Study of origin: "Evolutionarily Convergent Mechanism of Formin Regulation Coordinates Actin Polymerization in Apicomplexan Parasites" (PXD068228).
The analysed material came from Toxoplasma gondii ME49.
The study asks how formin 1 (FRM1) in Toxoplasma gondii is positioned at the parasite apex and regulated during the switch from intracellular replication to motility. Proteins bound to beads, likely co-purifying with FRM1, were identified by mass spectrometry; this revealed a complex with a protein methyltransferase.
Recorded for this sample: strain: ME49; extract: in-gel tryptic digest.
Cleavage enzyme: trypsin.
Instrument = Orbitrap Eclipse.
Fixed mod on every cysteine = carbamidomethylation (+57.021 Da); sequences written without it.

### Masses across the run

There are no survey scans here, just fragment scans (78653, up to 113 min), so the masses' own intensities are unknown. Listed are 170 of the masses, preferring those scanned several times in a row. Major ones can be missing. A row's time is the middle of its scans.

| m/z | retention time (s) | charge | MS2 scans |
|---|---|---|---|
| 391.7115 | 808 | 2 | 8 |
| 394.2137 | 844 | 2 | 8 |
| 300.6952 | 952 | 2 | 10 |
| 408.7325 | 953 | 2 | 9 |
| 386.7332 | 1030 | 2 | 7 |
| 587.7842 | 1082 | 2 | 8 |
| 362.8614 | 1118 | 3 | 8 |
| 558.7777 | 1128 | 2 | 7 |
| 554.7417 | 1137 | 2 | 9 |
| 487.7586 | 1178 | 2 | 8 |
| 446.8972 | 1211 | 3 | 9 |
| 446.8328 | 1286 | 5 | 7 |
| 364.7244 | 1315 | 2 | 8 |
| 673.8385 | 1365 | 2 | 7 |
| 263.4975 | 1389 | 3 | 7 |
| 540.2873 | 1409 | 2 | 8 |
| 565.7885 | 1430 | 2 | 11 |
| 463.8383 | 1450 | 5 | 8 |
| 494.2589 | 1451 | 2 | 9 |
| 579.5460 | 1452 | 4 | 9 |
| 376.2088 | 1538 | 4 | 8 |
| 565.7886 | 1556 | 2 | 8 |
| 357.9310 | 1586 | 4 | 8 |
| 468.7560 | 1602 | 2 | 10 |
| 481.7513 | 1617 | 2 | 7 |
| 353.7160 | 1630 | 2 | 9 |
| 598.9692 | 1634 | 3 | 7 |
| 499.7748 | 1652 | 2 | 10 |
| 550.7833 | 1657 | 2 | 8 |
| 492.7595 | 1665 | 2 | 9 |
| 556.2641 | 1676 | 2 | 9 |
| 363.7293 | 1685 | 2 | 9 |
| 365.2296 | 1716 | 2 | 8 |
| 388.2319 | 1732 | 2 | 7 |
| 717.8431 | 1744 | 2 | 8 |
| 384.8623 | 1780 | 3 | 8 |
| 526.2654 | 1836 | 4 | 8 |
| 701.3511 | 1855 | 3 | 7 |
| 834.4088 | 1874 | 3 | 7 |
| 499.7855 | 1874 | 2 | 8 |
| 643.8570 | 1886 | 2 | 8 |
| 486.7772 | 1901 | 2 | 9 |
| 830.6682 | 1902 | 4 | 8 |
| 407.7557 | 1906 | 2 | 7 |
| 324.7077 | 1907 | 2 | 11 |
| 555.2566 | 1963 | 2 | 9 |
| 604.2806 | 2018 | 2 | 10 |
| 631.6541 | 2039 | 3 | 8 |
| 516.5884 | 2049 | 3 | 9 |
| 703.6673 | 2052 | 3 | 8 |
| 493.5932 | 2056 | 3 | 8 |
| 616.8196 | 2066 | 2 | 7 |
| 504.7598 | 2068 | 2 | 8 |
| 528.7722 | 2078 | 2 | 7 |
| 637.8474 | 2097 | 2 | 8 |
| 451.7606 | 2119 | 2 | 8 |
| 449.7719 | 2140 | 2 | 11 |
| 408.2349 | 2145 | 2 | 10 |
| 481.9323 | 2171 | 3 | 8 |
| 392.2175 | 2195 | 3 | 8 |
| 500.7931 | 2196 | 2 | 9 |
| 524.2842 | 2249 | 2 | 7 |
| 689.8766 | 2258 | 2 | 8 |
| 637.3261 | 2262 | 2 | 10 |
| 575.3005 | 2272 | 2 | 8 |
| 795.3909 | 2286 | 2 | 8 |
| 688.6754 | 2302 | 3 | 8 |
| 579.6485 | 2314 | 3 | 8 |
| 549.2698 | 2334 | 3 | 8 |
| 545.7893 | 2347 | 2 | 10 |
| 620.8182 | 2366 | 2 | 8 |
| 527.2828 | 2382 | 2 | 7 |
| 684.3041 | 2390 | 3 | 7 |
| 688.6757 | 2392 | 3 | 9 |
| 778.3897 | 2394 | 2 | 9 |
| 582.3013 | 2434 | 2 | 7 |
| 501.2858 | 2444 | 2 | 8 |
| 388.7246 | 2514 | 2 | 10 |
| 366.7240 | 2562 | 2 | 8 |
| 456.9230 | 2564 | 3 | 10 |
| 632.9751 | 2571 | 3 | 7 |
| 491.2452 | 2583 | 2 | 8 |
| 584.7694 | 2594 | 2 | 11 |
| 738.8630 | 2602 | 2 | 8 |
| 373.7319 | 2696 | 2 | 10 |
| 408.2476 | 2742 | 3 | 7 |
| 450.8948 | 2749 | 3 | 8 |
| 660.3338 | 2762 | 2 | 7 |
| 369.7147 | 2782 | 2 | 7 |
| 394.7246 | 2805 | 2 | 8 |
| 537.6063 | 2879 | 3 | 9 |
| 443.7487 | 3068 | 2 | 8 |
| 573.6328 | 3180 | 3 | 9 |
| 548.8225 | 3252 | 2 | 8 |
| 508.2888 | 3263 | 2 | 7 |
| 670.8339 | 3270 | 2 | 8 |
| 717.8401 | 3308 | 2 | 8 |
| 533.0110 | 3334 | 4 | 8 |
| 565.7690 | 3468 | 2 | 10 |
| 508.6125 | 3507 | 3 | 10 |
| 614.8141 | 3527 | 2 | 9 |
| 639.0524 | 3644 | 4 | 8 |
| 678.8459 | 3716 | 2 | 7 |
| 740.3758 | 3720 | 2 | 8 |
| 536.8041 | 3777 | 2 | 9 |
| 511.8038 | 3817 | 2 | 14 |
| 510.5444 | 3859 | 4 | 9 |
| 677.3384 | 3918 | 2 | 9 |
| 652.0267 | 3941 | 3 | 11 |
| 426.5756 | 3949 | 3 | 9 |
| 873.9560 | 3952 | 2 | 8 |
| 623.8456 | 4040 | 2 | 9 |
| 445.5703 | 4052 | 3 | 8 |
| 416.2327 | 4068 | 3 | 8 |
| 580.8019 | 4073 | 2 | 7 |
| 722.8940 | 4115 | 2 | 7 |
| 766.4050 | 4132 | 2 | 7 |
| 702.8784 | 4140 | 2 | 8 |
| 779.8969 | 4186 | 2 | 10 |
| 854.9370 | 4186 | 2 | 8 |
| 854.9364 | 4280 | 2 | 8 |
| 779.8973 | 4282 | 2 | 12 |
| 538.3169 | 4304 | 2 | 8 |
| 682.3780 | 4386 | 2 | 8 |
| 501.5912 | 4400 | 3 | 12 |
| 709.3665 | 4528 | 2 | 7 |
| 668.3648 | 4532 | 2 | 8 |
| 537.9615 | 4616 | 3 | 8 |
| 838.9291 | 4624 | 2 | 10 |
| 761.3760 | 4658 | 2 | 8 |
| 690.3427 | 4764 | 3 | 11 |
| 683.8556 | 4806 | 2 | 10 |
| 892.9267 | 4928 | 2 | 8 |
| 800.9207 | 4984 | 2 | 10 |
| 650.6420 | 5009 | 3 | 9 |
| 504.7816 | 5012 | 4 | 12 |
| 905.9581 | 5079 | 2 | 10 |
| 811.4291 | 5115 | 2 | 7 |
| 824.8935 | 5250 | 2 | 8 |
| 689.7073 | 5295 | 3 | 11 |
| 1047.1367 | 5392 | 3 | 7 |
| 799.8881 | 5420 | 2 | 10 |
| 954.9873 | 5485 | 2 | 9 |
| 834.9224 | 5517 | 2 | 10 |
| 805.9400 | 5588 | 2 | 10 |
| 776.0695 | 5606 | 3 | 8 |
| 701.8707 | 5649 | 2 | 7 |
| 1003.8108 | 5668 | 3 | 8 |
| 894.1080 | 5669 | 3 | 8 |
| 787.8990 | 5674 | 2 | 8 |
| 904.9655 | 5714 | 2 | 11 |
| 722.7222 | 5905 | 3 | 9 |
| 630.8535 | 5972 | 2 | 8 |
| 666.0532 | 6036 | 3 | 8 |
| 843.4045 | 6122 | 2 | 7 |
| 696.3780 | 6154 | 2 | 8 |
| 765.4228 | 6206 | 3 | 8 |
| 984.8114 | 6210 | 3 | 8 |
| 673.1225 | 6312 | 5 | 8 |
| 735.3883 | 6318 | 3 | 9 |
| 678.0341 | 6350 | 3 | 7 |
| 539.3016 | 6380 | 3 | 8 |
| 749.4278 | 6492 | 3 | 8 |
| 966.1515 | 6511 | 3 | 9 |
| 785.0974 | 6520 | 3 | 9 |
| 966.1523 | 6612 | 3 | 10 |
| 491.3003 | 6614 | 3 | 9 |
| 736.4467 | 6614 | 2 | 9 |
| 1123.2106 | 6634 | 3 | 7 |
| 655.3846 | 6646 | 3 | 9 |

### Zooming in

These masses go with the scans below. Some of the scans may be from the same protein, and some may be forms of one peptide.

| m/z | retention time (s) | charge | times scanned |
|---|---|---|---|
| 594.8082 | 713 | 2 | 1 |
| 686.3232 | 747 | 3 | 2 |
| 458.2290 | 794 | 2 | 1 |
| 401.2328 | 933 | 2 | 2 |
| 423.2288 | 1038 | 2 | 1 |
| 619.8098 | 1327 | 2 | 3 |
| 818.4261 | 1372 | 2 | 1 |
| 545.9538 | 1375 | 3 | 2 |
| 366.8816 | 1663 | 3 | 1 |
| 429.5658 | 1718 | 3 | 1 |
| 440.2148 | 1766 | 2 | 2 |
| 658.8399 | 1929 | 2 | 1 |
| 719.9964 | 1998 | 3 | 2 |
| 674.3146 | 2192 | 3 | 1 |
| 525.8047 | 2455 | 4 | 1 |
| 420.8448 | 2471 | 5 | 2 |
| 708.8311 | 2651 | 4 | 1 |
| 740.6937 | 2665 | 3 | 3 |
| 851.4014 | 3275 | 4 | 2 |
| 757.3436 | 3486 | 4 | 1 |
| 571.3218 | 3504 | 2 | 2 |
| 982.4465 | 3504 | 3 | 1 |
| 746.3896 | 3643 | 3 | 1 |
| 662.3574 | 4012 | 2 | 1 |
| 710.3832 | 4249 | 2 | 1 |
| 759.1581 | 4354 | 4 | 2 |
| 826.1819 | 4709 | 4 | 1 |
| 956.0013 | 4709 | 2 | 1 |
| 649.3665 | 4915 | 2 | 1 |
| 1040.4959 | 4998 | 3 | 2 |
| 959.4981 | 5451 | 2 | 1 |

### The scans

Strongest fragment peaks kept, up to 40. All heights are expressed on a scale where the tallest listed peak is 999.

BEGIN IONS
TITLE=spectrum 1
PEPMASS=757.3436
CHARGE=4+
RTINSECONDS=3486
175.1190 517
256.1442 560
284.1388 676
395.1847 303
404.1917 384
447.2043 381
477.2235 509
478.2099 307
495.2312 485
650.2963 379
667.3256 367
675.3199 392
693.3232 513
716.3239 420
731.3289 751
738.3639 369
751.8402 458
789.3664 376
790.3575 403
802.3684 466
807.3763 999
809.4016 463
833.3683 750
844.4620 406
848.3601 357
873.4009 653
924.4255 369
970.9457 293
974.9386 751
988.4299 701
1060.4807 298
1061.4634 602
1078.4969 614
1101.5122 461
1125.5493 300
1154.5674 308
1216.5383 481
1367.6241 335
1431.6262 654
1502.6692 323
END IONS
Candidates, best first: {"QAHSAPTNVGDPWYASQDLDAANAM(+15.99)SHR": "99%"}
Peak labels: {"175.1190": "y1", "731.3289": "y6", "802.3684": "y7", "873.4009": "y8", "988.4299": "y9", "1101.5122": "y10", "1216.5383": "y11", "1431.6262": "y13", "716.3239": "y13++", "1502.6692": "y14", "751.8402": "y14++", "833.3683": "y15++", "974.9386": "y17++", "650.2963": "y17+++", "495.2312": "b5", "693.3232": "b7", "807.3763": "b8", "404.1917": "b8++", "1078.4969": "b11", "667.3256": "y6-CH4SO", "738.3639": "y7-CH4SO", "809.4016": "y8-CH4SO", "924.4255": "y9-CH4SO", "1367.6241": "y13-CH4SO", "477.2235": "b5-H2O", "478.2099": "b5-NH3", "675.3199": "b7-H2O", "789.3664": "b8-H2O", "790.3575": "b8-NH3", "395.1847": "b8-H2O++", "1060.4807": "b11-H2O", "1061.4634": "b11-NH3", "256.1442": "internal-PW-CO", "284.1388": "internal-PW", "447.2043": "internal-PWY"}

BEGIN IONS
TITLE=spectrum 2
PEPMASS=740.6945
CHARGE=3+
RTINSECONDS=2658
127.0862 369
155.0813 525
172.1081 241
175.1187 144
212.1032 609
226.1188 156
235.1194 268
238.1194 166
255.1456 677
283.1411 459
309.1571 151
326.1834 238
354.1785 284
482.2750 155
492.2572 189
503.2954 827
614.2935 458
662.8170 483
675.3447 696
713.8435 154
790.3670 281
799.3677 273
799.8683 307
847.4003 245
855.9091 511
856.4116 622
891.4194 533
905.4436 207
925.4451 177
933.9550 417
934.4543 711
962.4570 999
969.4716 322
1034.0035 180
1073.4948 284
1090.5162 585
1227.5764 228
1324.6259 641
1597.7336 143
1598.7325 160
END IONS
Candidates, best first: {"GPGAAGVLGDTPHQATDGDGAVTR": "99%"}
Peak labels: {"175.1187": "y1", "503.2954": "y5", "675.3447": "y7", "790.3670": "y8", "891.4194": "y9", "962.4570": "y10", "1090.5162": "y11", "1227.5764": "y12", "614.2935": "y12++", "1324.6259": "y13", "662.8170": "y13++", "1597.7336": "y16", "799.3677": "y16++", "855.9091": "y17++", "905.4436": "y18++", "933.9550": "y19++", "969.4716": "y20++", "155.0813": "b2", "212.1032": "b3", "283.1411": "b4", "354.1785": "b5", "1073.4948": "y11-NH3", "847.4003": "y17-NH3++", "925.4451": "y19-NH3++", "492.2572": "b7-H2O", "127.0862": "a2", "255.1456": "a4", "326.1834": "a5", "226.1188": "internal-PGA", "235.1194": "internal-PH", "799.8683": "y16++ iso1", "856.4116": "y17++ iso1", "934.4543": "y19++ iso1", "1598.7325": "y16 iso1"}

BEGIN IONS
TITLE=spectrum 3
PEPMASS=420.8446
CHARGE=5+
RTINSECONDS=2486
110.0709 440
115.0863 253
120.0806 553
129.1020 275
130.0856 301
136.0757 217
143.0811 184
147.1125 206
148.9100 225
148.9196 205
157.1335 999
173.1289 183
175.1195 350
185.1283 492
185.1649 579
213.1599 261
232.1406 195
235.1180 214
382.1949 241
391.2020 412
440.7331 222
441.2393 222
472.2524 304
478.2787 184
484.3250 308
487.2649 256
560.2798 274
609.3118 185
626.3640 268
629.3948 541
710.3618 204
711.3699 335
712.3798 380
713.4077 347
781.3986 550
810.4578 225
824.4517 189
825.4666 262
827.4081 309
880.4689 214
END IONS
Candidates, best first: {"ALLSTRPAPTVLVATHHSTK": "90%"}
Peak labels: {"147.1125": "y1", "472.2524": "y4", "609.3118": "y5", "710.3618": "y6", "781.3986": "y7", "391.2020": "y7++", "880.4689": "y8", "440.7331": "y8++", "185.1283": "b2", "129.1020": "y1-H2O", "130.0856": "y1-NH3", "382.1949": "y7-H2O++", "157.1335": "a2", "110.0709": "imm. H", "441.2393": "y8++ iso1"}

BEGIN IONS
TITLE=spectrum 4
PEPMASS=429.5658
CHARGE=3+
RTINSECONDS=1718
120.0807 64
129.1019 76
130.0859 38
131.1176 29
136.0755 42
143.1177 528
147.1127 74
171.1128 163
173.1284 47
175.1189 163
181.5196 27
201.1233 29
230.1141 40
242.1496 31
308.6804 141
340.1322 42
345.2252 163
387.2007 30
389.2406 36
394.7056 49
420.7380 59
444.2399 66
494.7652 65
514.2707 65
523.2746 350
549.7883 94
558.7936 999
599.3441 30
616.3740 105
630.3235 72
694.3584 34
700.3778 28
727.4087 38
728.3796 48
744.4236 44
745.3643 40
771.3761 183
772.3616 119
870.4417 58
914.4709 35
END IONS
Candidates, best first: {"GLAGTVGDRDGLR": "99%"}
Peak labels: {"175.1189": "y1", "345.2252": "y3", "308.6804": "y5++", "394.7056": "y7++", "444.2399": "y8++", "494.7652": "y9++", "523.2746": "y10++", "558.7936": "y11++", "171.1128": "b2", "242.1496": "b3", "771.3761": "y7-NH3", "870.4417": "y8-NH3", "514.2707": "y10-H2O++", "549.7883": "y11-H2O++", "143.1177": "a2", "173.1284": "internal-TV-CO", "201.1233": "internal-TV", "230.1141": "internal-AGT"}

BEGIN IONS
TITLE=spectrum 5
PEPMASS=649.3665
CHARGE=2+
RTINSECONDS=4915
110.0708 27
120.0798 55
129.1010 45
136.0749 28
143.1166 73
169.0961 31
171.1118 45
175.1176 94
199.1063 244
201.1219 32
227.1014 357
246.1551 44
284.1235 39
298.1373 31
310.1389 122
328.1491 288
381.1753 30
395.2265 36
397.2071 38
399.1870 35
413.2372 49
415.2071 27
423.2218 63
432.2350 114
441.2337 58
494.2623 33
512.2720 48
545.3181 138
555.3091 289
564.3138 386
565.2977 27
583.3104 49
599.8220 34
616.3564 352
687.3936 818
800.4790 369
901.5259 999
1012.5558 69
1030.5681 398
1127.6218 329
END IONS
Candidates, best first: {"VAPETIAAIWAR": "99%"}
Peak labels: {"175.1176": "y1", "246.1551": "y2", "432.2350": "y3", "545.3181": "y4", "616.3564": "y5", "687.3936": "y6", "800.4790": "y7", "901.5259": "y8", "1030.5681": "y9", "1127.6218": "y10", "564.3138": "y10++", "171.1118": "b2", "397.2071": "b4", "415.2071": "y3-NH3", "1012.5558": "y9-H2O", "555.3091": "y10-H2O++", "143.1166": "a2", "169.0961": "internal-AP", "199.1063": "internal-PE-CO", "227.1014": "internal-PE", "298.1373": "internal-APE", "310.1389": "internal-PET-H2O", "328.1491": "internal-PET", "399.1870": "internal-APET", "441.2337": "internal-PETI", "512.2720": "internal-PETIA", "583.3104": "internal-PETIAA"}

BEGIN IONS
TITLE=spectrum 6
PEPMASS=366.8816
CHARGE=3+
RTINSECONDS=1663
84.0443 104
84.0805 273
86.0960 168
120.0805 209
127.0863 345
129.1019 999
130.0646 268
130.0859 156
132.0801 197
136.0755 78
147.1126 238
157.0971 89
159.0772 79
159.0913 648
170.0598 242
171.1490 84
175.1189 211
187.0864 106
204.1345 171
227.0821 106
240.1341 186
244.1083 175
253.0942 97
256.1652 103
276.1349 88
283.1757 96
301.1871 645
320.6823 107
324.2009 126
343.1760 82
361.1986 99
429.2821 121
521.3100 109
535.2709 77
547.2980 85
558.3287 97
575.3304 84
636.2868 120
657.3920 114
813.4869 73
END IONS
Candidates, best first: {"VWGVVEKPGK": "99%"}
Peak labels: {"147.1126": "y1", "204.1345": "y2", "301.1871": "y3", "429.2821": "y4", "558.3287": "y5", "657.3920": "y6", "813.4869": "y8", "343.1760": "b3", "129.1019": "y1-H2O", "130.0859": "y1-NH3", "283.1757": "y3-H2O", "256.1652": "internal-GVV", "84.0443": "imm. E-H2O", "84.0805": "imm. K-NH3", "159.0913": "imm. W"}

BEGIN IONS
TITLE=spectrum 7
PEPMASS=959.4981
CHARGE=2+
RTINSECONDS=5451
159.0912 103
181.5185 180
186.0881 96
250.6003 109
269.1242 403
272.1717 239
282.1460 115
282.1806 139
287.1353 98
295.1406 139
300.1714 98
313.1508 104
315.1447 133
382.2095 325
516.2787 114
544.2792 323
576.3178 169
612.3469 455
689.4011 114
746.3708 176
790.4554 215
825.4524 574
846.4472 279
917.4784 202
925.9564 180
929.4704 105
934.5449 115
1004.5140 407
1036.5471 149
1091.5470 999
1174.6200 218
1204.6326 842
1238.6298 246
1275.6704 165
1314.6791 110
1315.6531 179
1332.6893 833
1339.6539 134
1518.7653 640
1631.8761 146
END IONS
Candidates, best first: {"NATLWQLSSASFPSGVPR": "99%"}
Peak labels: {"272.1717": "y2", "612.3469": "y6", "846.4472": "y8", "917.4784": "y9", "1004.5140": "y10", "1091.5470": "y11", "1204.6326": "y12", "1332.6893": "y13", "1518.7653": "y14", "186.0881": "b2", "287.1353": "b3", "1314.6791": "y13-H2O", "1315.6531": "y13-NH3", "269.1242": "b3-H2O", "382.2095": "b4-H2O", "300.1714": "internal-LW", "315.1447": "internal-WQ", "159.0912": "imm. W"}

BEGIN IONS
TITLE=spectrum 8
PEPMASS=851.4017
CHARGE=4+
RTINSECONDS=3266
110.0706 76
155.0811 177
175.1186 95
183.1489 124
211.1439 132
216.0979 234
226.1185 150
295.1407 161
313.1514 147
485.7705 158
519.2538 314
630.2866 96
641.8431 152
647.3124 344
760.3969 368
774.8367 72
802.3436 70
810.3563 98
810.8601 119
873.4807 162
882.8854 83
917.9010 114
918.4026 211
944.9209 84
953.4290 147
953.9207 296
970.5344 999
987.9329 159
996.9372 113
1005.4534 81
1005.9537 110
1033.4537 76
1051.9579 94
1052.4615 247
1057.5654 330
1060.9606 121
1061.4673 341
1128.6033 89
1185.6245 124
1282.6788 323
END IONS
Candidates, best first: {"SQGGQQYFHGAYSHASGAASQPGASPLLQGGTER": "99%"}
Peak labels: {"175.1186": "y1", "519.2538": "y5", "647.3124": "y6", "760.3969": "y7", "873.4807": "y8", "970.5344": "y9", "485.7705": "y9++", "1057.5654": "y10", "1128.6033": "y11", "1185.6245": "y12", "1282.6788": "y13", "641.8431": "y13++", "216.0979": "b2", "1033.4537": "b9", "774.8367": "b14++", "810.3563": "b15++", "917.9010": "b18++", "996.9372": "b20++", "1060.9606": "b21++", "630.2866": "y6-NH3", "987.9329": "b20-H2O++", "1051.9579": "b21-H2O++", "1052.4615": "b21-NH3++", "1005.4534": "a9", "155.0811": "internal-PG", "183.1489": "internal-PL-CO", "211.1439": "internal-PL", "226.1185": "internal-QP", "295.1407": "internal-SQP-H2O", "313.1514": "internal-SQP", "110.0706": "imm. H", "810.8601": "b15++ iso1", "918.4026": "b18++ iso1"}

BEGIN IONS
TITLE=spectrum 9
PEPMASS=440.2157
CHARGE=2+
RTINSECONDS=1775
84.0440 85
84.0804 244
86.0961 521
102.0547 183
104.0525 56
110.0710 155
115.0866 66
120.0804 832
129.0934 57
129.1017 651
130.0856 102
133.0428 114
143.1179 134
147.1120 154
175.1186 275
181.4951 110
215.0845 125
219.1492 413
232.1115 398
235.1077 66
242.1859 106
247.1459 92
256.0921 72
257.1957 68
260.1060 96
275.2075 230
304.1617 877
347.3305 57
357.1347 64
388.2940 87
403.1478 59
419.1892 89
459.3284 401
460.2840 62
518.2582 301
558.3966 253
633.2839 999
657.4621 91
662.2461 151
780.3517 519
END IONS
Candidates, best first: {"VFDVDER": "99%"}
Peak labels: {"175.1186": "y1", "304.1617": "y2", "419.1892": "y3", "518.2582": "y4", "633.2839": "y5", "780.3517": "y6", "247.1459": "b2", "219.1492": "a2", "84.0440": "imm. E-H2O", "102.0547": "imm. E", "120.0804": "imm. F"}
Probably mixed in: CVDTGEVVAIKK (3+, m/z 440.24): y1 147.1120, b2 260.1060, y2 275.2075, y3 388.2940, y4 459.3284, y5 558.3966, y6 657.4621, b6 662.2461

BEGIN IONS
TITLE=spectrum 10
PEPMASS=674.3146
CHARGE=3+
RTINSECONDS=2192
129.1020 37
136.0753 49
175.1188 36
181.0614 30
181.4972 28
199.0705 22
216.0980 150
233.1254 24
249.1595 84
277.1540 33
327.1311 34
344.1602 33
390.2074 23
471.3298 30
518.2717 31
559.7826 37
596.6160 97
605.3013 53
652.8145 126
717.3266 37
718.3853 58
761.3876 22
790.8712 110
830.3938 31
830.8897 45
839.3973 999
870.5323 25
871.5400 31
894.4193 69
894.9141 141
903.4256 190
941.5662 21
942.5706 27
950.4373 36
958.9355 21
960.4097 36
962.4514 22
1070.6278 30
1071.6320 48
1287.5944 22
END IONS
Candidates, best first: {"SQQPFEGEREDISGAGTGR": "99%"}
Peak labels: {"175.1188": "y1", "390.2074": "y4", "518.2717": "y6", "605.3013": "y7", "718.3853": "y8", "962.4514": "y10", "559.7826": "y11++", "652.8145": "y13++", "790.8712": "y15++", "839.3973": "y16++", "903.4256": "y17++", "216.0980": "b2", "344.1602": "b3", "717.3266": "b6", "1287.5944": "y13-NH3", "830.3938": "y16-H2O++", "830.8897": "y16-NH3++", "894.4193": "y17-H2O++", "894.9141": "y17-NH3++", "958.9355": "y18-NH3++", "199.0705": "b2-NH3", "327.1311": "b3-NH3"}

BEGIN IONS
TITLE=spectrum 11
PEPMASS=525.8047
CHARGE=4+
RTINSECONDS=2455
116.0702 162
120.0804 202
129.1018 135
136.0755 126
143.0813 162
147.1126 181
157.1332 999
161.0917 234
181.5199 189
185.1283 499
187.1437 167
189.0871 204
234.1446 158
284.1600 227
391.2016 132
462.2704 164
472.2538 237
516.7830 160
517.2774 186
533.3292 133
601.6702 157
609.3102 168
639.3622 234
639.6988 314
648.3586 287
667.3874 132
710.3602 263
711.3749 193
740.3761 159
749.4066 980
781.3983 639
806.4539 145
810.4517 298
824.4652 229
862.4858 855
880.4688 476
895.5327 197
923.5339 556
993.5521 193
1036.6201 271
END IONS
The same neutral mass as scan 3, at another charge. The peaks in common include scan 3's b2, y1, y4, y5, y6, y7, y7++ and y8.
Candidates, best first: {"ALLSTRPAPTVLVATHHSTK": "90%"}
Peak labels: {"147.1126": "y1", "472.2538": "y4", "609.3102": "y5", "710.3602": "y6", "781.3983": "y7", "391.2016": "y7++", "880.4688": "y8", "993.5521": "y9", "601.6702": "y17+++", "639.3622": "y18+++", "185.1283": "b2", "129.1018": "y1-H2O", "116.0702": "y2-NH3++", "157.1332": "a2", "639.6988": "y18+++ iso1"}
Probably mixed in: STLTDSLVSK (2+, m/z 525.79): b2 189.0871, y2 234.1446, y5 533.3292, y6 648.3586, y7 749.4066, y8 862.4858

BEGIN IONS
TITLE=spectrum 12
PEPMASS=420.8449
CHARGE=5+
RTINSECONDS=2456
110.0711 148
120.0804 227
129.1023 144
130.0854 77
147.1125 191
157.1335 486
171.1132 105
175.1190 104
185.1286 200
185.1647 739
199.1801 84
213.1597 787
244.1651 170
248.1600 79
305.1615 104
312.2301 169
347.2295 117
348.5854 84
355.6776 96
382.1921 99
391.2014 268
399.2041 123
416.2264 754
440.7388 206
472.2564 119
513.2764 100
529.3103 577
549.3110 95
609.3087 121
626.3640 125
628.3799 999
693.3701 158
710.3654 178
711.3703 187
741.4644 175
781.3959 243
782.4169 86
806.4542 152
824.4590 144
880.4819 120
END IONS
Same precursor as scan 3. Recurring here: that scan's b2, y1, y4, y5, y6, y7, y7++ and y8++.
Candidates, best first: {"ALLSTRPAPTVLVATHHSTK": "90%"}
Peak labels: {"147.1125": "y1", "248.1600": "y2", "472.2564": "y4", "609.3087": "y5", "305.1615": "y5++", "710.3654": "y6", "355.6776": "y6++", "781.3959": "y7", "391.2014": "y7++", "440.7388": "y8++", "185.1286": "b2", "129.1023": "y1-H2O", "130.0854": "y1-NH3", "382.1921": "y7-H2O++", "806.4542": "b16-NH3++", "157.1335": "a2", "110.0711": "imm. H"}
Probably mixed in: VLVLPSGR (2+, m/z 420.77): y1 175.1190, b2 213.1597, b3 312.2301, y4 416.2264, y5 529.3103, y6 628.3799, y7 741.4644

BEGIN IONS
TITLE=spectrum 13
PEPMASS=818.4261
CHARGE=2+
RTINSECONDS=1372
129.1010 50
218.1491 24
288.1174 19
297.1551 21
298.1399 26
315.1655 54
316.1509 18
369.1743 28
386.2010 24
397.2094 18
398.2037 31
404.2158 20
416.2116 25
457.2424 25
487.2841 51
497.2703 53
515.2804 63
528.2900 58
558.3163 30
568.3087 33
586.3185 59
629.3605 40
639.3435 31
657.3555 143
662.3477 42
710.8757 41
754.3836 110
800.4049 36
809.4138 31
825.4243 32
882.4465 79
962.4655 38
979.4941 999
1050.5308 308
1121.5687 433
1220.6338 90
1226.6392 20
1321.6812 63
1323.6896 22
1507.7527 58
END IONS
Candidates, best first: {"KGETVAAPGAPEAGAGPR": "99%"}
Peak labels: {"528.2900": "y6", "754.3836": "y8", "825.4243": "y9", "882.4465": "y10", "979.4941": "y11", "1050.5308": "y12", "1121.5687": "y13", "1220.6338": "y14", "1321.6812": "y15", "1507.7527": "y17", "315.1655": "b3", "416.2116": "b4", "515.2804": "b5", "586.3185": "b6", "657.3555": "b7", "962.4655": "y11-NH3", "297.1551": "b3-H2O", "298.1399": "b3-NH3", "398.2037": "b4-H2O", "497.2703": "b5-H2O", "568.3087": "b6-H2O", "639.3435": "b7-H2O", "397.2094": "b9-H2O++", "487.2841": "a5", "629.3605": "a7", "809.4138": "p-H2O++", "288.1174": "internal-GET", "369.1743": "internal-APEA"}

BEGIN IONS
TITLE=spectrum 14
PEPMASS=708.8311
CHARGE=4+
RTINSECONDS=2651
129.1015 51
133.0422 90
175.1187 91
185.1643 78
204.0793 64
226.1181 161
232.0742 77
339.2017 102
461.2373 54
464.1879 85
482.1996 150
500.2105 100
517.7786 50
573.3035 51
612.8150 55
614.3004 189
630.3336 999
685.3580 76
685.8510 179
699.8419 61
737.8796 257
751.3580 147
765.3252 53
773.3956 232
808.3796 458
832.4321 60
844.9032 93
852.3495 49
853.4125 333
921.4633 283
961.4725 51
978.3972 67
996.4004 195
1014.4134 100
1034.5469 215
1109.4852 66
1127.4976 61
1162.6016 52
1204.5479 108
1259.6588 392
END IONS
Candidates, best first: {"GSGGPGSPDASGSLCASQPQLLGHGASSHR": "90%"}
Peak labels: {"175.1187": "y1", "614.3004": "y6", "751.3580": "y7", "808.3796": "y8", "921.4633": "y9", "461.2373": "y9++", "1034.5469": "y10", "517.7786": "y10++", "1162.6016": "y11", "1259.6588": "y12", "630.3336": "y12++", "737.8796": "y14++", "773.3956": "y15++", "853.4125": "y16++", "500.2105": "b7", "1014.4134": "b13", "1127.4976": "b14", "685.3580": "y13-H2O++", "685.8510": "y13-NH3++", "844.9032": "y16-NH3++", "482.1996": "b7-H2O", "852.3495": "b11-H2O", "996.4004": "b13-H2O", "1109.4852": "b14-H2O", "204.0793": "internal-CA-CO", "226.1181": "internal-QP", "232.0742": "internal-CA", "339.2017": "internal-PQL", "133.0422": "imm. C(cam)"}

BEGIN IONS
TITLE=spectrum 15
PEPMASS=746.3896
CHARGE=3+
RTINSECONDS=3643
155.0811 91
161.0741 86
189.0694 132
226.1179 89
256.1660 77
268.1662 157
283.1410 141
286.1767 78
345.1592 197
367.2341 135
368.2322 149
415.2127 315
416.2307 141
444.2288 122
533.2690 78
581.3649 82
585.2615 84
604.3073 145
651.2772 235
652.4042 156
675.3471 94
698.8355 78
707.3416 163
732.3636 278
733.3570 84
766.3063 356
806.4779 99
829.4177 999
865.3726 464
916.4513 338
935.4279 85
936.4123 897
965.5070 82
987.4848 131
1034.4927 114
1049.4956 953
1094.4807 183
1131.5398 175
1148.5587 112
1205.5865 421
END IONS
Candidates, best first: {"TAPGLVTLAPGQGSASPGAASSSPR": "90%"}
Peak labels: {"533.2690": "y5", "604.3073": "y6", "675.3471": "y7", "732.3636": "y8", "829.4177": "y9", "415.2127": "y9++", "916.4513": "y10", "987.4848": "y11", "1131.5398": "y13", "707.3416": "y16++", "155.0811": "b2-H2O", "806.4779": "b9-H2O", "226.1179": "internal-APG", "268.1662": "internal-PGL", "283.1410": "internal-PGQ", "286.1767": "internal-TLA", "367.2341": "internal-PGLV", "581.3649": "internal-PGLVTL"}
Probably mixed in: GMVGVLAVDCGESAK (2+, m/z 746.86): b2 189.0694, b4 345.1592, b5 444.2288, y6 651.2772, y7 766.3063, y8 865.3726, y9 936.4123, y10 1049.4956, y11 1148.5587, y12 1205.5865

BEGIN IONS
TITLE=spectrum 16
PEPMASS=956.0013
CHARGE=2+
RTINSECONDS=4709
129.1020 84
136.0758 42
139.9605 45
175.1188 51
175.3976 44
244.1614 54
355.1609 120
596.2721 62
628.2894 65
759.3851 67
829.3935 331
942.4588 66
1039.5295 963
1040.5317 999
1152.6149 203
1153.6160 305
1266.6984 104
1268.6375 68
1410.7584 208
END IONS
Candidates, best first: {"ELTSASGLLPLPGGGSQGGGR": "90%"}
Peak labels: {"175.1188": "y1", "829.3935": "y10", "1039.5295": "y12", "1152.6149": "y13", "759.3851": "b8", "628.2894": "b7-H2O", "1040.5317": "y12 iso1"}

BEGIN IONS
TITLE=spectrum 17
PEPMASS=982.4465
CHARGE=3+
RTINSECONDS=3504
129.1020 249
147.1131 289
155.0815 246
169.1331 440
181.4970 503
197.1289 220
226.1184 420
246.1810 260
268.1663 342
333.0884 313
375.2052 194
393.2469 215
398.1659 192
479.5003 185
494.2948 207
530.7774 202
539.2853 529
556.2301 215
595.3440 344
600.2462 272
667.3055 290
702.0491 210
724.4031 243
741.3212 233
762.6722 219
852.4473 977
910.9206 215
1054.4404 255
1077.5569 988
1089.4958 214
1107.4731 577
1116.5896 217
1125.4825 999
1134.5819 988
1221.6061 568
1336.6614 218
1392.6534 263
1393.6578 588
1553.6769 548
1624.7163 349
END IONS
Candidates, best first: {"GPETGPQGDSQAPVACGDSGPQGAETTFVK": "99%"}
Peak labels: {"147.1131": "y1", "246.1810": "y2", "393.2469": "y3", "197.1289": "y3++", "494.2948": "y4", "595.3440": "y5", "852.4473": "y8", "1077.5569": "y10", "539.2853": "y10++", "1134.5819": "y11", "1221.6061": "y12", "1336.6614": "y13", "1393.6578": "y14", "1553.6769": "y15", "1624.7163": "y16", "910.9206": "y18++", "155.0815": "b2", "667.3055": "b7", "1054.4404": "b11", "1125.4825": "b12", "1392.6534": "b15", "129.1020": "y1-H2O", "530.7774": "y10-NH3++", "1107.4731": "b12-H2O", "226.1184": "internal-PQ", "268.1663": "internal-APV", "333.0884": "internal-CGD", "398.1659": "internal-PQGD", "600.2462": "internal-PVACGD"}

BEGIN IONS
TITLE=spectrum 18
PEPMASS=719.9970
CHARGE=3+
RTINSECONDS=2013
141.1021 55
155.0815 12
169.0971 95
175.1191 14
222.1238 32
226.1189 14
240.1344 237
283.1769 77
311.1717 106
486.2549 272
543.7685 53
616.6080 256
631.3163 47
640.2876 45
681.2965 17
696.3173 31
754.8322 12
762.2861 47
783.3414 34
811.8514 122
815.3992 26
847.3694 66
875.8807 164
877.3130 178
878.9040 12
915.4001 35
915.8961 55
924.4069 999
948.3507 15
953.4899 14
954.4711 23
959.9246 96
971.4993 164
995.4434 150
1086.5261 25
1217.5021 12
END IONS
Candidates, best first: {"APAAPGAGGFCDDPSRPASSGGR": "99%"}
Peak labels: {"175.1191": "y1", "631.3163": "y7", "971.4993": "y10", "486.2549": "y10++", "1086.5261": "y11", "543.7685": "y11++", "681.2965": "y13++", "754.8322": "y14++", "783.3414": "y15++", "811.8514": "y16++", "847.3694": "y17++", "875.8807": "y18++", "924.4069": "y19++", "959.9246": "y20++", "640.2876": "y20+++", "995.4434": "y21++", "696.3173": "y22+++", "169.0971": "b2", "240.1344": "b3", "311.1717": "b4", "953.4899": "y10-H2O", "954.4711": "y10-NH3", "915.4001": "y19-H2O++", "915.8961": "y19-NH3++", "222.1238": "b3-H2O", "141.1021": "a2", "283.1769": "a4", "155.0815": "internal-PG", "226.1189": "internal-APG"}

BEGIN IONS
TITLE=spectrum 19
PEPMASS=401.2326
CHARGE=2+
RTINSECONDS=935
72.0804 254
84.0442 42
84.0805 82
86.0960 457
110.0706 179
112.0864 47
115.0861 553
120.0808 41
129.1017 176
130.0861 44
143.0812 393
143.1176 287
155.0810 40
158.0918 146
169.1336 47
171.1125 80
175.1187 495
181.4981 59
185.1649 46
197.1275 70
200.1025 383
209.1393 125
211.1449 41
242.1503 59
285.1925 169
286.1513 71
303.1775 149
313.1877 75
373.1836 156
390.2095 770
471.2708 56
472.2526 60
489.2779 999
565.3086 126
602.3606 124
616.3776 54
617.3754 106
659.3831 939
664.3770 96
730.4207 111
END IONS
Candidates, best first: {"AAGLVSGAR": "99%"}
Peak labels: {"175.1187": "y1", "303.1775": "y3", "390.2095": "y4", "489.2779": "y5", "602.3606": "y6", "659.3831": "y7", "730.4207": "y8", "143.0812": "b2", "200.1025": "b3", "313.1877": "b4", "158.0918": "y1-NH3", "286.1513": "y3-NH3", "373.1836": "y4-NH3", "471.2708": "y5-H2O", "472.2526": "y5-NH3", "115.0861": "a2", "285.1925": "a4", "143.1176": "internal-GL-CO", "171.1125": "internal-GL", "242.1503": "internal-AGL", "72.0804": "imm. V", "86.0960": "imm. L/I", "112.0864": "imm. R-NH3"}

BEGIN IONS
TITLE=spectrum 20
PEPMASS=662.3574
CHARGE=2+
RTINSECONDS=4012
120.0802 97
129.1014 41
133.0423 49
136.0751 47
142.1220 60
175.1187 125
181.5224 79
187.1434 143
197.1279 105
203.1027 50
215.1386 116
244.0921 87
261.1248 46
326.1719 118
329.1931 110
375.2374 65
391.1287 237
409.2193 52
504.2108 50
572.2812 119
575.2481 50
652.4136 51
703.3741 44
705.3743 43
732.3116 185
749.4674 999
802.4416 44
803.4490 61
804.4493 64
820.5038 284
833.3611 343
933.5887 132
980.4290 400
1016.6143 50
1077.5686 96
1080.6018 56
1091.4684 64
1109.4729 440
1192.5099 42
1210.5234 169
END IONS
Candidates, best first: {"NEM(+15.99)LAPPLLPGR": "99%"}
Peak labels: {"175.1187": "y1", "329.1931": "y3", "652.4136": "y6", "749.4674": "y7", "375.2374": "y7++", "820.5038": "y8", "933.5887": "y9", "244.0921": "b2", "391.1287": "b3", "504.2108": "b4", "575.2481": "b5", "261.1248": "internal-M(+15.99)L"}

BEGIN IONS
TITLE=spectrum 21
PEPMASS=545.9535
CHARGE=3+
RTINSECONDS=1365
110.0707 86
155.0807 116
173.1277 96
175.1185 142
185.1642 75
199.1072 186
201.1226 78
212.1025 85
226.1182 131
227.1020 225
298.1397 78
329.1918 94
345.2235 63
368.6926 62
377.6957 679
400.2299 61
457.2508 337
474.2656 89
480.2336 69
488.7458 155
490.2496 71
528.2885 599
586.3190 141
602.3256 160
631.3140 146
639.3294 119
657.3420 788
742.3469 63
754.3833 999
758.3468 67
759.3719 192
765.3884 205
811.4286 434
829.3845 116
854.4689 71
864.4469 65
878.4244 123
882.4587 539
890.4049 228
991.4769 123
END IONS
The same neutral mass as scan 13, at another charge and at about the same time. Recurring here: that scan's b6, y6 and y8.
Candidates, best first: {"KGETVAAPGAPEAGAGPR": "99%"}
Peak labels: {"175.1185": "y1", "329.1918": "y3", "400.2299": "y4", "457.2508": "y5", "528.2885": "y6", "754.3833": "y8", "377.6957": "y8++", "490.2496": "y11++", "586.3190": "b6", "811.4286": "b9", "882.4587": "b10", "368.6926": "y8-H2O++", "298.1397": "b3-NH3", "854.4689": "a10", "155.0807": "internal-PG", "173.1277": "internal-TV-CO", "199.1072": "internal-PE-CO", "201.1226": "internal-TV", "226.1182": "internal-APG", "227.1020": "internal-PE"}

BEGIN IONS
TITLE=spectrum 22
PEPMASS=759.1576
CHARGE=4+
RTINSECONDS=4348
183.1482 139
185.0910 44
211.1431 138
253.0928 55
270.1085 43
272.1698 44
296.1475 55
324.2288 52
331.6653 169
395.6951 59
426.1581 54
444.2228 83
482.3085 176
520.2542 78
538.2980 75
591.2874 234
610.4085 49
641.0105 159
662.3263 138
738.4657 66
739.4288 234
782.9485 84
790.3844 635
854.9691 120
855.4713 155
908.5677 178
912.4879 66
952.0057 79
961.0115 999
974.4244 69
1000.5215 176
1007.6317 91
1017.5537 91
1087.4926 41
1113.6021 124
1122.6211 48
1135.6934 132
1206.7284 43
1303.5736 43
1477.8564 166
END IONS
Candidates, best first: {"HDPGLAAQPLLPDGSSPSSAGAVGLQKPLPR": "99%"}
Peak labels: {"272.1698": "y2", "482.3085": "y4", "610.4085": "y5", "738.4657": "y6", "908.5677": "y8", "1007.6317": "y9", "1135.6934": "y11", "1206.7284": "y12", "1477.8564": "y15", "739.4288": "y15++", "782.9485": "y16++", "854.9691": "y18++", "912.4879": "y19++", "961.0115": "y20++", "641.0105": "y20+++", "1017.5537": "y21++", "1122.6211": "y23++", "253.0928": "b2", "520.2542": "b5", "591.2874": "b6", "296.1475": "b6++", "662.3263": "b7", "331.6653": "b7++", "790.3844": "b8", "395.6951": "b8++", "444.2228": "b9++", "1000.5215": "b10", "1113.6021": "b11", "952.0057": "y20-H2O++", "183.1482": "internal-PL-CO", "185.0910": "internal-SP", "211.1431": "internal-PL", "270.1085": "internal-DPG", "324.2288": "internal-PLL", "538.2980": "internal-PGLAAQ", "855.4713": "y18++ iso1"}

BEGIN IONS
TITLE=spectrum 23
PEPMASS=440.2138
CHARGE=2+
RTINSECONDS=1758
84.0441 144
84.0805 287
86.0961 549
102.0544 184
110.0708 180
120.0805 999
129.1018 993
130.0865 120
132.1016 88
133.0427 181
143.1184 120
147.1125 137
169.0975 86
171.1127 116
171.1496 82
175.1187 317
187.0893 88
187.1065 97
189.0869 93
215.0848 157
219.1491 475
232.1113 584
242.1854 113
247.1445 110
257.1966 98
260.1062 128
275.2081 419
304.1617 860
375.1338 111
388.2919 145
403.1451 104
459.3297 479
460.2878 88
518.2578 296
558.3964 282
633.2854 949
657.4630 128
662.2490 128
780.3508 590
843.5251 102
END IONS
Same precursor as scan 9 and at about the same time. The peaks in common include scan 9's b2, y1, y2, y4, y5 and y6.
Candidates, best first: {"VFDVDER": "99%"}
Peak labels: {"175.1187": "y1", "304.1617": "y2", "518.2578": "y4", "633.2854": "y5", "780.3508": "y6", "247.1445": "b2", "219.1491": "a2", "84.0441": "imm. E-H2O", "102.0544": "imm. E", "120.0805": "imm. F"}
Probably mixed in: CVDTGEVVAIKK (3+, m/z 440.24): y1 147.1125, b2 260.1062, y2 275.2081, b3 375.1338, y3 388.2919, y4 459.3297, y5 558.3964, y6 657.4630, b6 662.2490, y8 843.5251

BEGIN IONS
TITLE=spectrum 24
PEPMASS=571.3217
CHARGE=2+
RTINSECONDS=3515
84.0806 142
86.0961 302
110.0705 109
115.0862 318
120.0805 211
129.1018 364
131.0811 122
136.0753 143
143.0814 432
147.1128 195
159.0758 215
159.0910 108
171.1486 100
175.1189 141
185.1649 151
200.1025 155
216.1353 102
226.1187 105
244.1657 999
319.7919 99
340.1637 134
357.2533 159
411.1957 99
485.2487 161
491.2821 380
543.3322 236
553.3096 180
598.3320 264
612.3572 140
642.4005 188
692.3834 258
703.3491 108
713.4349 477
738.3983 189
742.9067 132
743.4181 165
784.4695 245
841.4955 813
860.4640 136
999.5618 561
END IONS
Candidates, best first: {"AAGTGAAVWLPK": "99%"}
Peak labels: {"147.1128": "y1", "244.1657": "y2", "357.2533": "y3", "543.3322": "y4", "642.4005": "y5", "713.4349": "y6", "784.4695": "y7", "841.4955": "y8", "999.5618": "y10", "143.0814": "b2", "200.1025": "b3", "129.1018": "y1-H2O", "491.2821": "y10-H2O++", "340.1637": "b5-H2O", "411.1957": "b6-H2O", "115.0862": "a2", "131.0811": "internal-GT-CO", "159.0758": "internal-GT", "84.0806": "imm. K-NH3", "86.0961": "imm. L/I", "159.0910": "imm. W"}

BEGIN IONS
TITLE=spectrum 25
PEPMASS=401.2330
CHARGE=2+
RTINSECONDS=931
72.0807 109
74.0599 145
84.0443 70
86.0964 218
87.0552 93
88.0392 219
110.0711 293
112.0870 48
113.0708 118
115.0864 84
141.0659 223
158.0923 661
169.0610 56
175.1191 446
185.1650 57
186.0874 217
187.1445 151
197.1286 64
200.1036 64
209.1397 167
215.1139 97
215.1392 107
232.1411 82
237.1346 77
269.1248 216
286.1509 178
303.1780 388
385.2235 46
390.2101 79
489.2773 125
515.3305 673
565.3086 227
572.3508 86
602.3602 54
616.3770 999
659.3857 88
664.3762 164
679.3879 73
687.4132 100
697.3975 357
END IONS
The same precursor as scan 19 and at about the same time. Shared peaks include scan 19's b3, y1, y3, y4, y5, y6 and y7.
Candidates, best first: {"AAGLVSGAR": "99%"}
Peak labels: {"175.1191": "y1", "303.1780": "y3", "390.2101": "y4", "489.2773": "y5", "602.3602": "y6", "659.3857": "y7", "200.1036": "b3", "158.0923": "y1-NH3", "286.1509": "y3-NH3", "115.0864": "a2", "72.0807": "imm. V", "86.0964": "imm. L/I", "112.0870": "imm. R-NH3"}

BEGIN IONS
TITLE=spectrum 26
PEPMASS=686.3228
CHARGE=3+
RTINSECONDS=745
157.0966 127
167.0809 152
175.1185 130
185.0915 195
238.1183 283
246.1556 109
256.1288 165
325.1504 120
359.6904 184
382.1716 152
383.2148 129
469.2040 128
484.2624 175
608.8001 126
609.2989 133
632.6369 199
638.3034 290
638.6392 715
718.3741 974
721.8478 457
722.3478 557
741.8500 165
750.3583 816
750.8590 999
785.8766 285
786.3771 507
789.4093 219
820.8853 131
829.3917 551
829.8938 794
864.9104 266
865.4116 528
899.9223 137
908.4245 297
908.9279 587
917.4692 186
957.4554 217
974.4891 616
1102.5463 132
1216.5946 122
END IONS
Candidates, best first: {"GSPSASAGPENQGGAAPHTHAR": "99%"}
Peak labels: {"175.1185": "y1", "246.1556": "y2", "383.2148": "y3", "484.2624": "y4", "718.3741": "y6", "359.6904": "y6++", "789.4093": "y7", "917.4692": "y9", "974.4891": "y10", "1102.5463": "y11", "1216.5946": "y12", "608.8001": "y12++", "721.8478": "y14++", "750.3583": "y15++", "785.8766": "y16++", "829.3917": "y17++", "864.9104": "y18++", "908.4245": "y19++", "638.3034": "y20+++", "957.4554": "y10-NH3", "741.8500": "y15-NH3++", "820.8853": "y17-NH3++", "382.1716": "b5-H2O", "469.2040": "b6-H2O", "157.0966": "internal-SP-CO", "167.0809": "internal-SP-H2O", "185.0915": "internal-SP", "238.1183": "internal-PSA-H2O", "256.1288": "internal-PSA", "609.2989": "y12++ iso1", "722.3478": "y14++ iso1", "750.8590": "y15++ iso1", "786.3771": "y16++ iso1", "829.8938": "y17++ iso1", "865.4116": "y18++ iso1", "908.9279": "y19++ iso1"}

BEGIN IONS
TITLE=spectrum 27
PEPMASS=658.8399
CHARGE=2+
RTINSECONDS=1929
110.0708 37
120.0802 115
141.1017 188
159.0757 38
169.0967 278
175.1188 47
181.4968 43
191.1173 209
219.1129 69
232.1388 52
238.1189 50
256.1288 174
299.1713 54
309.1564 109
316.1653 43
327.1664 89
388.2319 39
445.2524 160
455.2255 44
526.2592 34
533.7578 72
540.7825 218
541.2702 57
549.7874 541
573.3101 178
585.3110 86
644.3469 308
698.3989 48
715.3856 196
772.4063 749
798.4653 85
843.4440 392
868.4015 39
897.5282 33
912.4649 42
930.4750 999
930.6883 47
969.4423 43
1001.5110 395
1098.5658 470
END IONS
Candidates, best first: {"AFPASAGAAQGGVGR": "99%"}
Peak labels: {"175.1188": "y1", "232.1388": "y2", "388.2319": "y4", "445.2524": "y5", "573.3101": "y6", "644.3469": "y7", "715.3856": "y8", "772.4063": "y9", "843.4440": "y10", "930.4750": "y11", "1001.5110": "y12", "1098.5658": "y13", "549.7874": "y13++", "219.1129": "b2", "316.1653": "b3", "912.4649": "y11-H2O", "540.7825": "y13-H2O++", "541.2702": "y13-NH3++", "969.4423": "b12-NH3", "191.1173": "a2", "141.1017": "internal-PA-CO", "159.0757": "internal-AS", "169.0967": "internal-PA", "238.1189": "internal-PAS-H2O", "256.1288": "internal-PAS", "327.1664": "internal-PASA", "455.2255": "internal-PASAGA", "120.0802": "imm. F"}

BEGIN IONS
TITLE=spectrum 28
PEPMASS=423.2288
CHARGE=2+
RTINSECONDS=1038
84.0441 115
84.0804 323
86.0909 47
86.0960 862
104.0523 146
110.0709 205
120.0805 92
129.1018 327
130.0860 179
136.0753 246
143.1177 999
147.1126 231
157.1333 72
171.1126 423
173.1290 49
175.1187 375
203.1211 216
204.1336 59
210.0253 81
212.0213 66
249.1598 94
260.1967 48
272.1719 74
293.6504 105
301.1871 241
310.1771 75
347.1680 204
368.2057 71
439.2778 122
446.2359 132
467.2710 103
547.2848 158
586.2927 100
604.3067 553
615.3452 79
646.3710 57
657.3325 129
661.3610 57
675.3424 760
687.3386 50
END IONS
Candidates, best first: {"GLAGTVGDR": "99%"}
Peak labels: {"175.1187": "y1", "347.1680": "y3", "446.2359": "y4", "547.2848": "y5", "604.3067": "y6", "675.3424": "y7", "171.1126": "b2", "586.2927": "y6-H2O", "293.6504": "y6-H2O++", "657.3325": "y7-H2O", "143.1177": "a2", "86.0960": "imm. L/I"}

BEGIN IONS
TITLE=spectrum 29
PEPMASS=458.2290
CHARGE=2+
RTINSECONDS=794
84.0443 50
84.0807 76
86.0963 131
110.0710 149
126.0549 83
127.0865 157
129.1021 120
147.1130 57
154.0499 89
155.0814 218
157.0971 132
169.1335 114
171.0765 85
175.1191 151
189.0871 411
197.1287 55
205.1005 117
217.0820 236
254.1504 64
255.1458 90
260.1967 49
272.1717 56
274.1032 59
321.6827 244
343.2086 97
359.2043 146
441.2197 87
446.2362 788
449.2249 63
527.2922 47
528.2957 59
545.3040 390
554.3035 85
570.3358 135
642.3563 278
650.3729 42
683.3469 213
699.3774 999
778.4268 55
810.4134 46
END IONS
Candidates, best first: {"SEGPVSSPR": "99%"}
Peak labels: {"175.1191": "y1", "272.1717": "y2", "359.2043": "y3", "446.2362": "y4", "545.3040": "y5", "642.3563": "y6", "321.6827": "y6++", "699.3774": "y7", "217.0820": "b2", "274.1032": "b3", "255.1458": "y2-NH3", "527.2922": "y5-H2O", "810.4134": "y8-H2O", "189.0871": "a2", "449.2249": "p-H2O++", "127.0865": "internal-GP-CO", "155.0814": "internal-GP", "169.1335": "internal-PV-CO", "197.1287": "internal-PV", "254.1504": "internal-GPV", "84.0443": "imm. E-H2O"}

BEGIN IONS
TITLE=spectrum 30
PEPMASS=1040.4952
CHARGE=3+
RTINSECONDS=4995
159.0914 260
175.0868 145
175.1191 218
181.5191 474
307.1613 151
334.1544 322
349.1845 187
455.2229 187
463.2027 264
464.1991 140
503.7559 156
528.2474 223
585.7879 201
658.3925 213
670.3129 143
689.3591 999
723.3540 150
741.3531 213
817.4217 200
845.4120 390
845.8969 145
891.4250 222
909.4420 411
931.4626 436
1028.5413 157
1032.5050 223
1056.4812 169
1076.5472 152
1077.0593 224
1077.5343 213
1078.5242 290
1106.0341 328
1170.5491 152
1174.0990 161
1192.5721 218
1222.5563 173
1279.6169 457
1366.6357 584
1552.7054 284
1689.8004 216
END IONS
Candidates, best first: {"AGASPSAGAAPAPPTYSLWSSNFNQPATASSR": "90%"}
Peak labels: {"175.1191": "y1", "349.1845": "y3", "689.3591": "y7", "817.4217": "y8", "931.4626": "y9", "1078.5242": "y10", "1192.5721": "y11", "1279.6169": "y12", "1366.6357": "y13", "1552.7054": "y14", "1106.0341": "y20++", "670.3129": "b9", "741.3531": "b10", "909.4420": "b12", "723.3540": "b10-H2O", "891.4250": "b12-H2O", "455.2229": "internal-PSAGAA", "159.0914": "imm. W"}

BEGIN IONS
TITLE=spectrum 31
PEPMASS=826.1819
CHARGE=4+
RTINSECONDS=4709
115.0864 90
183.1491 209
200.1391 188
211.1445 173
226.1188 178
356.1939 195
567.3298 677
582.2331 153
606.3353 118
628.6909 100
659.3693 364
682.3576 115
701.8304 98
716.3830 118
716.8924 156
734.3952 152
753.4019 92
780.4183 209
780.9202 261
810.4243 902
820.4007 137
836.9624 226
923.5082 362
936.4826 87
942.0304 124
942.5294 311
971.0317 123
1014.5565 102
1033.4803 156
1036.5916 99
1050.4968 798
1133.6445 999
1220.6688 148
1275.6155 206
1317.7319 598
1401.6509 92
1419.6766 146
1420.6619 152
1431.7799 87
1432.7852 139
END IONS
Candidates, best first: {"NLQIHQGSGDPQSGPLLGANPSPLIGADLHAAR": "99%"}
Peak labels: {"682.3576": "y6", "753.4019": "y7", "810.4243": "y8", "923.5082": "y9", "1036.5916": "y10", "1133.6445": "y11", "1220.6688": "y12", "1317.7319": "y13", "659.3693": "y13++", "1431.7799": "y14", "716.3830": "y14++", "780.4183": "y16++", "836.9624": "y17++", "942.0304": "y19++", "356.1939": "b3", "606.3353": "b5", "734.3952": "b6", "1050.4968": "b10", "1275.6155": "b12", "1419.6766": "b14", "1033.4803": "b10-NH3", "1401.6509": "b14-H2O", "200.1391": "a2", "183.1491": "internal-PL-CO", "211.1445": "internal-PL", "226.1188": "internal-PQ", "780.9202": "y16++ iso1", "1432.7852": "y14 iso1"}

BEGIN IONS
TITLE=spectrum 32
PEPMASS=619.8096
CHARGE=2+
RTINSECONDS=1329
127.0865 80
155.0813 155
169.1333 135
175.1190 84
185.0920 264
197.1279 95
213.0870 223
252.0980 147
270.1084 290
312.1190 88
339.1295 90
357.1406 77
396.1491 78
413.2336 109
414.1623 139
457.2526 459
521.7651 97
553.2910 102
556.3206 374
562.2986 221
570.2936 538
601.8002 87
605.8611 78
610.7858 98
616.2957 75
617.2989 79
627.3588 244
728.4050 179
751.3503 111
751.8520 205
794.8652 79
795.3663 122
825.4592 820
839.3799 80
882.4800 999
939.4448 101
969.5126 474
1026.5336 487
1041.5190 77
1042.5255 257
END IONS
Candidates, best first: {"DPGSGPTAVGGAPR": "99%"}
Peak labels: {"175.1190": "y1", "457.2526": "y5", "556.3206": "y6", "627.3588": "y7", "728.4050": "y8", "825.4592": "y9", "413.2336": "y9++", "882.4800": "y10", "969.5126": "y11", "1026.5336": "y12", "562.2986": "y13++", "213.0870": "b2", "270.1084": "b3", "357.1406": "b4", "414.1623": "b5", "553.2910": "y13-H2O++", "252.0980": "b3-H2O", "339.1295": "b4-H2O", "396.1491": "b5-H2O", "185.0920": "a2", "127.0865": "internal-PG-CO", "155.0813": "internal-PG"}

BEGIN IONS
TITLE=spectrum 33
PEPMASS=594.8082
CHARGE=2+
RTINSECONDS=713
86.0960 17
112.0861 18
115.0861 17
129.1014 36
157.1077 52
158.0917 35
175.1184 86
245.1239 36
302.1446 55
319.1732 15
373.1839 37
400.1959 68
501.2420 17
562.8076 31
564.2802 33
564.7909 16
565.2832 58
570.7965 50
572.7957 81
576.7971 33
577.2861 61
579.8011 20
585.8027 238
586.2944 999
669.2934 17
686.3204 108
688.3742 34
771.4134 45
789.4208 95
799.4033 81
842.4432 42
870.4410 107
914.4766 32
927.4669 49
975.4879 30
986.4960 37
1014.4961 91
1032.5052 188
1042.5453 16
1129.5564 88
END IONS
Candidates, best first: {"RGGETGQLAGSR": "99%"}
Peak labels: {"175.1184": "y1", "319.1732": "y3", "688.3742": "y7", "789.4208": "y8", "975.4879": "y10", "1032.5052": "y11", "400.1959": "b4", "501.2420": "b5", "686.3204": "b7", "799.4033": "b8", "870.4410": "b9", "927.4669": "b10", "1014.4961": "b11", "157.1077": "y1-H2O", "158.0917": "y1-NH3", "245.1239": "y2-NH3", "302.1446": "y3-NH3", "373.1839": "y4-NH3", "771.4134": "y8-H2O", "669.2934": "b7-NH3", "842.4432": "a9", "986.4960": "a11", "585.8027": "p-H2O++", "586.2944": "p-NH3++", "86.0960": "imm. L/I", "112.0861": "imm. R-NH3"}

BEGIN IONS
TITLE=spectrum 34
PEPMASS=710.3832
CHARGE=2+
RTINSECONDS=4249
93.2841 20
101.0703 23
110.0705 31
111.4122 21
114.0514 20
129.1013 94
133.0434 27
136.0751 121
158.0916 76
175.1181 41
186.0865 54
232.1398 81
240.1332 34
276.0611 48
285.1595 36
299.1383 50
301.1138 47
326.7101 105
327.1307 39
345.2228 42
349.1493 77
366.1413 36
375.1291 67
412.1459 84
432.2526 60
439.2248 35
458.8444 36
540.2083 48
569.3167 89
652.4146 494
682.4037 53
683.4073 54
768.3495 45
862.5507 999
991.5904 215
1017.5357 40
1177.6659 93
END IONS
Candidates, best first: {"GANGEEPLPPLLGR": "99%"}
Peak labels: {"175.1181": "y1", "232.1398": "y2", "345.2228": "y3", "652.4146": "y6", "862.5507": "y8", "991.5904": "y9", "1177.6659": "y11", "768.3495": "b8", "158.0916": "y1-NH3", "412.1459": "b5-NH3", "540.2083": "b6-H2O", "101.0703": "a2", "186.0865": "internal-AN", "301.1138": "internal-NGE"}

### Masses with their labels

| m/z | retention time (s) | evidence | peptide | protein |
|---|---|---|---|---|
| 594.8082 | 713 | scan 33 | RGGETGQLAGSR | Uncharacterized protein (S8G2W7) |
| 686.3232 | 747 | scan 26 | GSPSASAGPENQGGAAPHTHAR | Uncharacterized protein (S8G2W7) |
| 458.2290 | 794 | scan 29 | SEGPVSSPR | Uncharacterized protein (S8G2W7) |
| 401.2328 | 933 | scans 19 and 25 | AAGLVSGAR | Uncharacterized protein (S8G2W7) |
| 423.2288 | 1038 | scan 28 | GLAGTVGDR | Uncharacterized protein (S8G2W7) |
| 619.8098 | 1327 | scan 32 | DPGSGPTAVGGAPR | Uncharacterized protein (S8G2W7) |
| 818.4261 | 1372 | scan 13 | KGETVAAPGAPEAGAGPR | Uncharacterized protein (S8G2W7) |
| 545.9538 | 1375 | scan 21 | KGETVAAPGAPEAGAGPR | Uncharacterized protein (S8G2W7) |
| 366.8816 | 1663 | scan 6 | VWGVVEKPGK | Uncharacterized protein (S8G2W7) |
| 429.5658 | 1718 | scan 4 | GLAGTVGDRDGLR | Uncharacterized protein (S8G2W7) |
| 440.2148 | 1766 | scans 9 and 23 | VFDVDER | Uncharacterized protein (S8G2W7) |
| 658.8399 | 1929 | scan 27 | AFPASAGAAQGGVGR | Uncharacterized protein (S8G2W7) |
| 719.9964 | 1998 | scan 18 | APAAPGAGGFCDDPSRPASSGGR | Uncharacterized protein (S8G2W7) |
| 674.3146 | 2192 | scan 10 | SQQPFEGEREDISGAGTGR | Uncharacterized protein (S8G2W7) |
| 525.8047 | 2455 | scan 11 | ALLSTRPAPTVLVATHHSTK | Uncharacterized protein (S8G2W7) |
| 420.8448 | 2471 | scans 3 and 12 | ALLSTRPAPTVLVATHHSTK | Uncharacterized protein (S8G2W7) |
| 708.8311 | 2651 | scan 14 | GSGGPGSPDASGSLCASQPQLLGHGASSHR | Uncharacterized protein (S8G2W7) |
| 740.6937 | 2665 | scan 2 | GPGAAGVLGDTPHQATDGDGAVTR | Uncharacterized protein (S8G2W7) |
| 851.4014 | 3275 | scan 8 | SQGGQQYFHGAYSHASGAASQPGASPLLQGGTER | Uncharacterized protein (S8G2W7) |
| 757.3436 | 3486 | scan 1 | QAHSAPTNVGDPWYASQDLDAANAM(+15.99)SHR | Uncharacterized protein (S8G2W7) |
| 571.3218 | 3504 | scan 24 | AAGTGAAVWLPK | Uncharacterized protein (S8G2W7) |
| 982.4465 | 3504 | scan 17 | GPETGPQGDSQAPVACGDSGPQGAETTFVK | Uncharacterized protein (S8G2W7) |
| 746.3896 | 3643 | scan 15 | TAPGLVTLAPGQGSASPGAASSSPR | Uncharacterized protein (S8G2W7) |
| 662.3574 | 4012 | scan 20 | NEM(+15.99)LAPPLLPGR | Uncharacterized protein (S8G2W7) |
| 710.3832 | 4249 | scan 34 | GANGEEPLPPLLGR | Uncharacterized protein (S8G2W7) |
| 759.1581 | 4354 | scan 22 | HDPGLAAQPLLPDGSSPSSAGAVGLQKPLPR | Uncharacterized protein (S8G2W7) |
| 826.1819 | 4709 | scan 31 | NLQIHQGSGDPQSGPLLGANPSPLIGADLHAAR | Uncharacterized protein (S8G2W7) |
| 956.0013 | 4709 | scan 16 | ELTSASGLLPLPGGGSQGGGR | Uncharacterized protein (S8G2W7) |
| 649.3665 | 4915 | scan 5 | VAPETIAAIWAR | Uncharacterized protein (S8G2W7) |
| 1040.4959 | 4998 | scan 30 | AGASPSAGAAPAPPTYSLWSSNFNQPATASSR | Uncharacterized protein (S8G2W7) |
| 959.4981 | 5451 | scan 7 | NATLWQLSSASFPSGVPR | Uncharacterized protein (S8G2W7) |

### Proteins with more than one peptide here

- Scans 1, 2, 3, 4, 5, 6, 7, 8, 9, 10, 11, 12, 13, 14, 15, 16, 17, 18, 19, 20, 21, 22, 23, 24, 25, 26, 27, 28, 29, 30, 31, 32, 33 and 34: 29 peptides of Uncharacterized protein (TGME49_313270, S8G2W7). These scans cover residues 797-829, 883-895, 914-927, 1129-1159, 1219-1241, 1249-1291, 1328-1342, 1349-1378, 1383-1400, 1464-1483, 1523-1546, 1552-1558, 1644-1653, 1684-1702, 1857-1868, 1873-1902, 1913-1934, 2075-2083, 2189-2209, 2306-2333, 2374-2431, 2505-2534 and 2599-2635 of its 2799 residues.